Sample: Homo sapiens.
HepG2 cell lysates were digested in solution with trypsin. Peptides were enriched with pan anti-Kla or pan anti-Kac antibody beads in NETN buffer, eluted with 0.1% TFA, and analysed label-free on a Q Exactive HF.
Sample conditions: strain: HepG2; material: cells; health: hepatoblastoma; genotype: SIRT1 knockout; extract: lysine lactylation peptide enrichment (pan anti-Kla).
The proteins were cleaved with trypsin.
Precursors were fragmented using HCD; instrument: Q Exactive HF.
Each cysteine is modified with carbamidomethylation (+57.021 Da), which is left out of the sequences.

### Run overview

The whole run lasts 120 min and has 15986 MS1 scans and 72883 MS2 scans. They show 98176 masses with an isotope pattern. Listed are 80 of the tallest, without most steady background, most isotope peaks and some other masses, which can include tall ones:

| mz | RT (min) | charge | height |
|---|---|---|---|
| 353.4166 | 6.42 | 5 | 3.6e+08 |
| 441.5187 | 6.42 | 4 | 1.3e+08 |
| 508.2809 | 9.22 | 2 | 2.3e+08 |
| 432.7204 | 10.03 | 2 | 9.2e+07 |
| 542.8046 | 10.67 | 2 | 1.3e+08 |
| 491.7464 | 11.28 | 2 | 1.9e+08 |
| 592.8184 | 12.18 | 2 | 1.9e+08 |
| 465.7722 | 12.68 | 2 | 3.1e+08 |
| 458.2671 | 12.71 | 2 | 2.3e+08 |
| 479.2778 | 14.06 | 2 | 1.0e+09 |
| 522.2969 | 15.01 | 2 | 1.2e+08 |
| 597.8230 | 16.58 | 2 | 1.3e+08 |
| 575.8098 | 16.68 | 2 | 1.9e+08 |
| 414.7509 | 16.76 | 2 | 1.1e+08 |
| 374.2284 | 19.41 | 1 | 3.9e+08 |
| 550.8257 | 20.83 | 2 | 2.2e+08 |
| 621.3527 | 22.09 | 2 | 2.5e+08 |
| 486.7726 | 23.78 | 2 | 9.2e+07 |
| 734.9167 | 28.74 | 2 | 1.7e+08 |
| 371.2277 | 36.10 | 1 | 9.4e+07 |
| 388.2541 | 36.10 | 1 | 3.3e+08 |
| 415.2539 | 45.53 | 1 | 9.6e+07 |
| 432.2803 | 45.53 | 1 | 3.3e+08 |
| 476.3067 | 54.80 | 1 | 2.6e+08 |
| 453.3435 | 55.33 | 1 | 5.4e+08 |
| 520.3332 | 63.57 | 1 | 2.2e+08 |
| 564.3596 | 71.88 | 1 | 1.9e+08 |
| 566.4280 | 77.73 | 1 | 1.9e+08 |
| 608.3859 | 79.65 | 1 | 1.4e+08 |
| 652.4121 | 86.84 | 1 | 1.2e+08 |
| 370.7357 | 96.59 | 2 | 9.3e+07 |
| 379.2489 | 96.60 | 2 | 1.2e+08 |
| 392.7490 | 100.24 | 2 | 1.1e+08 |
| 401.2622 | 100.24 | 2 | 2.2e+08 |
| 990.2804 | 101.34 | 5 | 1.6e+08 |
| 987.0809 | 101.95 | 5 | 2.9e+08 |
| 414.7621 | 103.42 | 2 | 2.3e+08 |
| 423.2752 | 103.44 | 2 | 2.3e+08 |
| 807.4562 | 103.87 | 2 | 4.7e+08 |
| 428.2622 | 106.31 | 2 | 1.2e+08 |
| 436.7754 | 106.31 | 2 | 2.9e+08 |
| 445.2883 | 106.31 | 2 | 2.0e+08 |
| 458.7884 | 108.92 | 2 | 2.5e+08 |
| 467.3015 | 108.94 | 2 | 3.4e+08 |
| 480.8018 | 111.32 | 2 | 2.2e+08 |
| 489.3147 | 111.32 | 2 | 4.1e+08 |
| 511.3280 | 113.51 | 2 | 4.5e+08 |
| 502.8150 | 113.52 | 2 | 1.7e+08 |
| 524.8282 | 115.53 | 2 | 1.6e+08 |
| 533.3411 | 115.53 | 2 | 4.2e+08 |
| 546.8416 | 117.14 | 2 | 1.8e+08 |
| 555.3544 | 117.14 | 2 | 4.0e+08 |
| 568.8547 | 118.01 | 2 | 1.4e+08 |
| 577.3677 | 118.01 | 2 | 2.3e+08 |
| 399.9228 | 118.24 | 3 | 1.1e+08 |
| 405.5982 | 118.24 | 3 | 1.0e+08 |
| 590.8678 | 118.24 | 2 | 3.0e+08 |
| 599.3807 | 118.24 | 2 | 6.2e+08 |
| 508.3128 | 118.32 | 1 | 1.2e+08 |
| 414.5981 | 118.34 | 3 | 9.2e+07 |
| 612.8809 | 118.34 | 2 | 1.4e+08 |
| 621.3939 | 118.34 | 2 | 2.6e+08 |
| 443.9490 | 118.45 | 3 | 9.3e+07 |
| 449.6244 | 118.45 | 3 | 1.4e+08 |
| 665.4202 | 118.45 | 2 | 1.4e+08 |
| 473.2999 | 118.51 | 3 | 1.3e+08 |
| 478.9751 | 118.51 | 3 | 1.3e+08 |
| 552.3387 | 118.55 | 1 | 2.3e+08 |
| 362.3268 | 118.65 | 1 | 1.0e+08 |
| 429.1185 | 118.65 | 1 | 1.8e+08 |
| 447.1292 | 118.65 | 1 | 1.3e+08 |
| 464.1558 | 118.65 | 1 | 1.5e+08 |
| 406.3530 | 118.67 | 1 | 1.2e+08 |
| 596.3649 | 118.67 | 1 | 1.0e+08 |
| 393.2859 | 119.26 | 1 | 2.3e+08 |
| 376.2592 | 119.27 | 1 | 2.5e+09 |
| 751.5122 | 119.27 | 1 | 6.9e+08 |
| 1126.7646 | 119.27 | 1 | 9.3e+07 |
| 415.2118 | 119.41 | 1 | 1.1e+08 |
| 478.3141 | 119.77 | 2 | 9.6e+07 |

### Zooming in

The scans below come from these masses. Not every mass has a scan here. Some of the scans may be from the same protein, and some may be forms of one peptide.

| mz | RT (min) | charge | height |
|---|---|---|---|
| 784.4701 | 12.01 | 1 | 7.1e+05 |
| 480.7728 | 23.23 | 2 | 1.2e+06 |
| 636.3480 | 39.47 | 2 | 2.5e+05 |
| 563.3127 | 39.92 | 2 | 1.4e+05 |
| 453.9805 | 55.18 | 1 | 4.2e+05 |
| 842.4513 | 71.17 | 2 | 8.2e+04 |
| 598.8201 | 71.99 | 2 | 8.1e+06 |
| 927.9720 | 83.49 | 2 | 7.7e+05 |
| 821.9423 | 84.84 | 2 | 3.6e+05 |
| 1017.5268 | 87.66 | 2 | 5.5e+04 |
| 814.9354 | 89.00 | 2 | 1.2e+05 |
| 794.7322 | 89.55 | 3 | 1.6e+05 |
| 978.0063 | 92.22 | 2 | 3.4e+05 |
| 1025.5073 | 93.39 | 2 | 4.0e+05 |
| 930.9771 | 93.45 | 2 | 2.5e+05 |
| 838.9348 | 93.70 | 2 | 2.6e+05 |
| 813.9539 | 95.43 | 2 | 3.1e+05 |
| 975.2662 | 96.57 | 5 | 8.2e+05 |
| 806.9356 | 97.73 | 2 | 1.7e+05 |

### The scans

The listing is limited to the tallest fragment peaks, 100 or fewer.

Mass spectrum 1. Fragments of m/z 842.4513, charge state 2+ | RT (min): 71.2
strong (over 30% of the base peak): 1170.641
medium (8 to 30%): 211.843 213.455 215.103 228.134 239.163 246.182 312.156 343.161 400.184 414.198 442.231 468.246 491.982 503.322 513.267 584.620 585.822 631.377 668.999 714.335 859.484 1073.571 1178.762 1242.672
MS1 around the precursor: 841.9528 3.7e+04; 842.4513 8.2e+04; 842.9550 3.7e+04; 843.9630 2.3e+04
Call: VDINAPDVEVQGK[Lactyl]VK as its M+1 isotope
Estimated probability: 0.90
Matched peaks: y2 +VK at 246.182 | y4 +GK[Lactyl] at 503.322 | y5 +Q at 631.377 | y7 +EV at 859.484 | y10 +PDV at 1170.641 | y10++ at 585.822 | b2 +VD at 215.103 | b4 +IN at 442.231 | b5 +A at 513.267 | int IN at 228.134 | int PDV at 312.156 | int DIN at 343.161 | int DINA at 414.198

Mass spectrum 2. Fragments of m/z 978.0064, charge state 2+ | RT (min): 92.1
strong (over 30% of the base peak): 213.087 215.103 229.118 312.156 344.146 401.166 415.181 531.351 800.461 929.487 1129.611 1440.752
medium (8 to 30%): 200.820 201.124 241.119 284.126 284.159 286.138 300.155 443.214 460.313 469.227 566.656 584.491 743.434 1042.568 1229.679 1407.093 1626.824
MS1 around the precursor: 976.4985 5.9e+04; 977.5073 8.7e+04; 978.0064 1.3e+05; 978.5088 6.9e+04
Call: VDIDAPDVSIEGPDAK[Lactyl]LK as its M+1 isotope
Estimated probability: 0.70
Not ruled out: something unlisted (confidence 0.30)
Matched peaks: y3 +K[Lactyl]LK at 460.313 | y4 +A at 531.351 | y6 +PD at 743.434 | y7 +G at 800.461 | y8 +E at 929.487 | y9 +I at 1042.568 | y10 +S at 1129.611 | y13 +PDV at 1440.752 | y15 +DA at 1626.824 | b2 +VD at 215.103 | b4 +ID at 443.214 | int SI at 201.124 | int PD at 213.087 | int DI at 229.118 | int DAP at 284.126 | int IDA at 300.155 | int PDV at 312.156 | int DID at 344.146 | int DIDA at 415.181

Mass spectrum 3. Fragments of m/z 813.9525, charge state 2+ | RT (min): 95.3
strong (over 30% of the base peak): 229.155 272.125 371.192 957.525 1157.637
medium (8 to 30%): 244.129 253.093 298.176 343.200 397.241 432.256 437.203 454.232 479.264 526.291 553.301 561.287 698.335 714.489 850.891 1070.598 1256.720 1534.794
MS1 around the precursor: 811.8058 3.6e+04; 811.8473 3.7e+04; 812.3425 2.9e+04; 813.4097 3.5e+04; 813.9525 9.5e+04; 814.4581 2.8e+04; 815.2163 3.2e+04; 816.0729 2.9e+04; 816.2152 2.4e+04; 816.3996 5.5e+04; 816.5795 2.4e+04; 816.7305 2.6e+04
Call: GDVVVSLPK[Lactyl]VEGDLK
Estimated probability: 0.40
Not ruled out: something unlisted (confidence 0.60)
Matched peaks: y5 at 561.287 | y8 +PK[Lactyl]V at 957.525 | y8++ at 479.264 | y9 +L at 1070.598 | y10 +S at 1157.637 | y11 +V at 1256.720 | b3 +GDV at 272.125 | b4 +V at 371.192 | a3 at 244.129 | int PK[Lactyl] at 298.176 | int PK[Lactyl]V at 397.241 | int PK[Lactyl]VEGD at 698.335

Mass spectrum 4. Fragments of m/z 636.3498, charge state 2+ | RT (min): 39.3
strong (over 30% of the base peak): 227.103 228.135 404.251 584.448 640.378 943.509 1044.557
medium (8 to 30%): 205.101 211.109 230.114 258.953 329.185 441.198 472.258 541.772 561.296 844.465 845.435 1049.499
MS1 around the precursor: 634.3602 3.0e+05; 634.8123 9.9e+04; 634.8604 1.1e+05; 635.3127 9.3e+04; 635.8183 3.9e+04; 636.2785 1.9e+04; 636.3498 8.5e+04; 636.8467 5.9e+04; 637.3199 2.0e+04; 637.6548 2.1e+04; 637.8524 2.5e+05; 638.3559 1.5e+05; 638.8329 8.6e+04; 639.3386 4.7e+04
Call: VQTPEVDVK[Lactyl]GK
Estimated probability: 0.40
Not ruled out: something unlisted (confidence 0.60)
Matched peaks: y3 +K[Lactyl]GK at 404.251 | y8 at 943.509 | y8++ at 472.258 | y9 +T at 1044.557 | b2 +VQ at 228.135 | b3 +T at 329.185 | b2-NH3 at 211.109 | int PE at 227.103 | int QT at 230.114 | int PEVD at 441.198

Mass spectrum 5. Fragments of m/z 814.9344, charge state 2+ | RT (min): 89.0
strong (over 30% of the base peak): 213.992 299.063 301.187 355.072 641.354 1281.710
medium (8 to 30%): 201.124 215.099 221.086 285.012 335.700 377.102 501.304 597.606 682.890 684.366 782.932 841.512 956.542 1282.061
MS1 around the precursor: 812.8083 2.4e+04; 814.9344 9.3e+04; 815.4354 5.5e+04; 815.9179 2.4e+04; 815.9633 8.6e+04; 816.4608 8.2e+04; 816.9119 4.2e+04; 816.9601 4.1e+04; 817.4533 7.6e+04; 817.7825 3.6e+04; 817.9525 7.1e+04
Call: ISM[Oxidation]PEVDLNLK[Lactyl]GPK
Estimated probability: 0.40
Not ruled out: something unlisted (confidence 0.60)
Matched peaks: y3 +GPK at 301.187 | y4 +K[Lactyl] at 501.304 | y7 +LNL at 841.512 | y8 +D at 956.542 | y11 +PEV at 1281.710 | y11++ at 641.354 | b2 +IS at 201.124 | p-CH4SO++ at 782.932

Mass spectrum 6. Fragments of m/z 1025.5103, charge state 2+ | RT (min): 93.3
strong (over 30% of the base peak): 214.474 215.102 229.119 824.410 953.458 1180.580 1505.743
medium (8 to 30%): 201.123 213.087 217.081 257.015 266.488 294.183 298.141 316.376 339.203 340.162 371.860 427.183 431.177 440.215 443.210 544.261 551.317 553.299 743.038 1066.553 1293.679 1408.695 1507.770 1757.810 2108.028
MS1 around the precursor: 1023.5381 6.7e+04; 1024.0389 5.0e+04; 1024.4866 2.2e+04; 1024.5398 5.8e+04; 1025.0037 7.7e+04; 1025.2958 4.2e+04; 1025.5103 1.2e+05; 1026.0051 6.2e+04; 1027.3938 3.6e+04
Call: VDIDTPDINIEGSEGK[Lactyl]FK as its M+1 isotope
Estimated probability: 0.90
Matched peaks: y2 +FK at 294.183 | y4 +GK[Lactyl] at 551.317 | y7 +GSE at 824.410 | y8 +E at 953.458 | y9 +I at 1066.553 | y10 +N at 1180.580 | y11 +I at 1293.679 | y12 +D at 1408.695 | y13 +P at 1505.743 | b2 +VD at 215.102 | b4 +ID at 443.210 | b5 +T at 544.261 | int DI-CO at 201.123 | int PD at 213.087 | int DT at 217.081 | int DI at 229.119 | int PDIN at 440.215 | int PDINI at 553.299

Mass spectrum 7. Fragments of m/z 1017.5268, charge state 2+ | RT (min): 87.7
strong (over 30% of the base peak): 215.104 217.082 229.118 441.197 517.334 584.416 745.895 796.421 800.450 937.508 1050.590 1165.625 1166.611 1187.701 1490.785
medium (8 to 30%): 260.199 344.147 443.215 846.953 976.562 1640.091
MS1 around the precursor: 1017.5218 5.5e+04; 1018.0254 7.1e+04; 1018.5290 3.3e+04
Call: VDIDTPDIDIHGPEGK[Lactyl]LK
Estimated probability: 0.75
Not ruled out: something unlisted (confidence 0.25)
Matched peaks: y2 +LK at 260.199 | y4 +GK[Lactyl] at 517.334 | y7 +GPE at 800.450 | y8 +H at 937.508 | y9 +I at 1050.590 | y10 +D at 1165.625 | y13 +PDI at 1490.785 | y13++ at 745.895 | y14++ +T at 796.421 | b2 +VD at 215.104 | b4 +ID at 443.215 | int DT at 217.082 | int DI at 229.118 | int DID at 344.147 | int PDID at 441.197

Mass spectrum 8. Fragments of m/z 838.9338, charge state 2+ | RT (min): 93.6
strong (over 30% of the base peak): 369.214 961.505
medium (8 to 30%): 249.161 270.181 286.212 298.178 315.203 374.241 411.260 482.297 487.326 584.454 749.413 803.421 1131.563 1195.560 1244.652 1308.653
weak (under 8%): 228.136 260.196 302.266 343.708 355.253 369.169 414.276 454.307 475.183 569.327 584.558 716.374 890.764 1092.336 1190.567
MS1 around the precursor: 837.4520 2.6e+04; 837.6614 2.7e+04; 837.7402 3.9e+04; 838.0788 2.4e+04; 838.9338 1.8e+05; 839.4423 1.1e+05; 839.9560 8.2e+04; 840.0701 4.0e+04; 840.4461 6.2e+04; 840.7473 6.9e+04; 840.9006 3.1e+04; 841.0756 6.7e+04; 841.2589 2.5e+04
Call: APK[Lactyl]ISM[Oxidation]PDFDLNLK
Estimated probability: 0.75
Not ruled out: something unlisted (confidence 0.25)
Matched peaks: y2 +LK at 260.196 | y3 +N at 374.241 | y4 +L at 487.326 | y6 +FD at 749.413 | y8 +PD at 961.505 | y10 +SM[Oxidation] at 1195.560 | y11 +I at 1308.653 | y13++ +PK[Lactyl] at 803.421 | b3 +APK[Lactyl] at 369.214 | b4 +I at 482.297 | b5 +S at 569.327 | b6 +M[Oxidation] at 716.374 | y10-CH4SO at 1131.563 | y11-CH4SO at 1244.652 | a4 at 454.307 | int LN at 228.136 | int PK[Lactyl]-CO at 270.181 | int PK[Lactyl] at 298.178 | int PK[Lactyl]I at 411.260 | int PDFD at 475.183

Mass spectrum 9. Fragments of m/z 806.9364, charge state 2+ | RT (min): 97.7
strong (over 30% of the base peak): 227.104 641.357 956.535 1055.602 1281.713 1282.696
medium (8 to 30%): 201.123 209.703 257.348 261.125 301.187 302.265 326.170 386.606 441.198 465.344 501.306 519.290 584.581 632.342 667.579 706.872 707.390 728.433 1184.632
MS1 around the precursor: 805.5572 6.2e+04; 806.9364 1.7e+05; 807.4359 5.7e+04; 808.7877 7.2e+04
Call: ISMPEVDLNLK[Lactyl]GPK
Estimated probability: 0.75
Not ruled out: something unlisted (confidence 0.25)
Matched peaks: y3 +GPK at 301.187 | y4 +K[Lactyl] at 501.306 | y6 +NL at 728.433 | y8 +DL at 956.535 | y9 +V at 1055.602 | y10 +E at 1184.632 | y11 +P at 1281.713 | y11++ at 641.357 | y12++ +M at 706.872 | b2 +IS at 201.123 | y11-H2O++ at 632.342 | int PE at 227.104 | int PEV at 326.170 | int PEVD at 441.198

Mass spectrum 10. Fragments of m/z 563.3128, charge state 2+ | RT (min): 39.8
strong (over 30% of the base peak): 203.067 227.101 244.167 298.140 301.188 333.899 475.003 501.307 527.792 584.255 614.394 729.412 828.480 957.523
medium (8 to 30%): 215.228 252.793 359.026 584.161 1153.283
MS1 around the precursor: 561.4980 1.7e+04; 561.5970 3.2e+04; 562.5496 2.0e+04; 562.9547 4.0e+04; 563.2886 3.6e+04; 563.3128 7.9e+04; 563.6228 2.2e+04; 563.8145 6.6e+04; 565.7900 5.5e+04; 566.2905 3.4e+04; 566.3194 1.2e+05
Call: APEVDIK[Lactyl]GPK
Estimated probability: 0.75
Not ruled out: something unlisted (confidence 0.25)
Matched peaks: y2 +PK at 244.167 | y3 +G at 301.188 | y4 +K[Lactyl] at 501.307 | y5 +I at 614.394 | y6 +D at 729.412 | y7 +V at 828.480 | y8 +E at 957.523 | y9++ +P at 527.792 | b3 +APE at 298.140 | int PE at 227.101

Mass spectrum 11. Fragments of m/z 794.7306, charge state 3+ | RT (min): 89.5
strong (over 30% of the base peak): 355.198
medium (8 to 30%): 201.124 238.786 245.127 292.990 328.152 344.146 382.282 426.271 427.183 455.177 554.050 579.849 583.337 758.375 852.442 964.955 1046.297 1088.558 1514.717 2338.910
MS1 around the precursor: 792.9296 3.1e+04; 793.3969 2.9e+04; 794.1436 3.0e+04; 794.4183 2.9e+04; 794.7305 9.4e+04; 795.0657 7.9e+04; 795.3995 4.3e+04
Call: GPK[Lactyl]VDIN[Deamidated]APDVDVHGPDWHLK
Estimated probability: 0.40
Not ruled out: something unlisted (confidence 0.60)
Matched peaks: y4 at 583.337 | y7 +GPD at 852.442 | y9 +VH at 1088.558 | y13 at 1514.717 | y17++ at 964.955 | b3 +GPK[Lactyl] at 355.198 | int DIN[Deamidated] at 344.146 | int PDVD at 427.183

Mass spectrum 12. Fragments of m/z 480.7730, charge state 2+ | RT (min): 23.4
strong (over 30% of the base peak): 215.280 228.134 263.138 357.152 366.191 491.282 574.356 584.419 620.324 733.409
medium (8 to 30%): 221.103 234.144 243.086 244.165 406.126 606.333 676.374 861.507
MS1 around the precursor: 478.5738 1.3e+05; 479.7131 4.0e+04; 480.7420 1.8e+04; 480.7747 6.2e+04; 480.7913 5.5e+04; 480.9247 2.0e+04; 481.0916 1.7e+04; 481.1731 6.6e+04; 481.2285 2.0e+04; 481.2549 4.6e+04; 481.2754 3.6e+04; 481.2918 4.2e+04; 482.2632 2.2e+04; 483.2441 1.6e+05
Call: LNIEGK[Lactyl]SK
Estimated probability: 0.75
Not ruled out: something unlisted (confidence 0.25)
Matched peaks: y2 +SK at 234.144 | y4 +GK[Lactyl] at 491.282 | y5 +E at 620.324 | y6 +I at 733.409 | b2 +LN at 228.134

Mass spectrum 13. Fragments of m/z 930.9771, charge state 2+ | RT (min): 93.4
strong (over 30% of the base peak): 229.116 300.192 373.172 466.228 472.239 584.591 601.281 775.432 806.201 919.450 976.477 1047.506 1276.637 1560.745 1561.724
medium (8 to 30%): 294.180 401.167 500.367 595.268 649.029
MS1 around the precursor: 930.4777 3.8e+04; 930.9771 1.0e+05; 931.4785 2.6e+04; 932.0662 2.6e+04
Call: VK[Lactyl]GDLDIAGPNLEGDFK as its M+1 isotope
Estimated probability: 0.90
Matched peaks: y2 +FK at 294.180 | y4 +GD at 466.228 | y5 +E at 595.268 | y8 +PNL at 919.450 | y9 +G at 976.477 | y10 +A at 1047.506 | y15 at 1560.745 | b2 +VK[Lactyl] at 300.192 | b4 +GD at 472.239 | int DL at 229.116 | int K[Lactyl]GD at 373.172 | int GDLD at 401.167

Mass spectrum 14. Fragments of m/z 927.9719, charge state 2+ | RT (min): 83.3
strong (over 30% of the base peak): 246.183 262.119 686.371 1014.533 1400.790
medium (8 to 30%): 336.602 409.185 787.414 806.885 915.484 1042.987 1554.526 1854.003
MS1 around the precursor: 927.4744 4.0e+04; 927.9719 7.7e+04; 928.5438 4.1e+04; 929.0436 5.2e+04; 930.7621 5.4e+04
Call: FNFSGSK[Lactyl]VQTPEVDVK as its M+1 isotope
Estimated probability: 0.40
Not ruled out: something unlisted (confidence 0.60)
Matched peaks: y2 +VK at 246.183 | y6 at 686.371 | y7 +T at 787.414 | y8 +Q at 915.484 | y9 +V at 1014.533 | b2 +FN at 262.119 | b3 +F at 409.185

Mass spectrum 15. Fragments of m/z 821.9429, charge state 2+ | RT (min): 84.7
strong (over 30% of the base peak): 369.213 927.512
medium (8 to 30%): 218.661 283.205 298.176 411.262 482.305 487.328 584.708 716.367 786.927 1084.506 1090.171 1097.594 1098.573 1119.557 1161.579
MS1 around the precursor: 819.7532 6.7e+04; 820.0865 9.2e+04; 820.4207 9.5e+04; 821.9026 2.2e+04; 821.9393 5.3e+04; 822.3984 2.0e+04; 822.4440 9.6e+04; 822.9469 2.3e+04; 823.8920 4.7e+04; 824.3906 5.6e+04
Call: APK[Lactyl]ISM[Oxidation]PEVDLNLK
Estimated probability: 0.40
Not ruled out: something unlisted (confidence 0.60)
Matched peaks: y4 at 487.328 | y8 at 927.512 | y10 +SM[Oxidation] at 1161.579 | b3 +APK[Lactyl] at 369.213 | b4 +I at 482.305 | b6 +SM[Oxidation] at 716.367 | int PK[Lactyl] at 298.176 | int PK[Lactyl]I at 411.262

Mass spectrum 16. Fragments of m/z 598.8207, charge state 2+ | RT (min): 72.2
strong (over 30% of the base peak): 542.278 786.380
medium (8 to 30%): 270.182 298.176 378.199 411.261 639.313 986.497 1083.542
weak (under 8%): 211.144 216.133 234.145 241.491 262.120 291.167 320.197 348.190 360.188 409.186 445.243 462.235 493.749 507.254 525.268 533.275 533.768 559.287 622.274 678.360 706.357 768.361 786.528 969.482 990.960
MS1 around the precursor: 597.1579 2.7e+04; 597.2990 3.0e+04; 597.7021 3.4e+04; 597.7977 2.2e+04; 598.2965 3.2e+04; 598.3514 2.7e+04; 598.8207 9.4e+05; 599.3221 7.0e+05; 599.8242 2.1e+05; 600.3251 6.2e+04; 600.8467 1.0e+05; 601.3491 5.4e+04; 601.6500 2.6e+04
Call: LPK[Lactyl]FNFSGSK
Estimated probability: 0.75
Not ruled out: something unlisted (confidence 0.25)
Matched peaks: y2 +SK at 234.145 | y3 +G at 291.167 | y4 +S at 378.199 | y5 +F at 525.268 | y6 +N at 639.313 | y7 +F at 786.380 | y8 +K[Lactyl] at 986.497 | y8++ at 493.749 | y9 +P at 1083.542 | y9++ at 542.278 | b2 +LP at 211.144 | b3 +K[Lactyl] at 411.261 | y2-H2O at 216.133 | y4-H2O at 360.188 | y5-H2O at 507.254 | y7-H2O at 768.361 | y9-H2O++ at 533.275 | y9-NH3++ at 533.768 | int FN at 262.120 | int PK[Lactyl]-CO at 270.182 | int PK[Lactyl] at 298.176 | int K[Lactyl]F-CO at 320.197 | int K[Lactyl]F at 348.190 | int FNF at 409.186 | int PK[Lactyl]F at 445.243 | int K[Lactyl]FN at 462.235 | int PK[Lactyl]FN at 559.287 | int PK[Lactyl]FNF at 706.357

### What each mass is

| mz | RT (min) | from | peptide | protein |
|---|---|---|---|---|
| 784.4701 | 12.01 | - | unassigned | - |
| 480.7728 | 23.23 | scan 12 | LNIEGK[Lactyl]SK (uncertain) | AHNAK, if the peptide is right |
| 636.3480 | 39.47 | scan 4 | VQTPEVDVK[Lactyl]GK (only a guess) | AHNAK, if the peptide is right |
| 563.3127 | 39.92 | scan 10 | APEVDIK[Lactyl]GPK (uncertain) | AHNAK, if the peptide is right |
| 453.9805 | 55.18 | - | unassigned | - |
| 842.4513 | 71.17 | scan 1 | VDINAPDVEVQGK[Lactyl]VK as its M+1 isotope | AHNAK |
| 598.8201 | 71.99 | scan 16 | LPK[Lactyl]FNFSGSK (uncertain) | AHNAK, if the peptide is right |
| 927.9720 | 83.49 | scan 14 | FNFSGSK[Lactyl]VQTPEVDVK as its M+1 isotope (only a guess) | AHNAK, if the peptide is right |
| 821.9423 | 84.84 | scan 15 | APK[Lactyl]ISM[Oxidation]PEVDLNLK (only a guess) | AHNAK, if the peptide is right |
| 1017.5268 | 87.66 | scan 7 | VDIDTPDIDIHGPEGK[Lactyl]LK (uncertain) | AHNAK, if the peptide is right |
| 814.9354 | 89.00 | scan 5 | ISM[Oxidation]PEVDLNLK[Lactyl]GPK (only a guess) | AHNAK, if the peptide is right |
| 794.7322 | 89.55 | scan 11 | GPK[Lactyl]VDIN[Deamidated]APDVDVHGPDWHLK (only a guess) | AHNAK, if the peptide is right |
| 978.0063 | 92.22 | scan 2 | VDIDAPDVSIEGPDAK[Lactyl]LK as its M+1 isotope (uncertain) | AHNAK, if the peptide is right |
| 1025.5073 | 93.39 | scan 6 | VDIDTPDINIEGSEGK[Lactyl]FK as its M+1 isotope | AHNAK |
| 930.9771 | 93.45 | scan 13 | VK[Lactyl]GDLDIAGPNLEGDFK as its M+1 isotope | AHNAK |
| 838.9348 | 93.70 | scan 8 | APK[Lactyl]ISM[Oxidation]PDFDLNLK (uncertain) | AHNAK, if the peptide is right |
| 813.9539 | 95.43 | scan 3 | GDVVVSLPK[Lactyl]VEGDLK (only a guess) | AHNAK, if the peptide is right |
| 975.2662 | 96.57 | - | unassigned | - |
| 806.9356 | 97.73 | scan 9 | ISMPEVDLNLK[Lactyl]GPK (uncertain) | AHNAK, if the peptide is right |

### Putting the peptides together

- Scans 1, 6 and 13: 3 peptides of Neuroblast differentiation-associated protein AHNAK (AHNAK, Q09666). These scans cover residues 3385-3399, 3429-3445 and 3712-3729 of its 5890 residues. Scans 2, 3, 4, 5, 7, 8, 9, 10, 11, 12, 14, 15 and 16 may belong here too.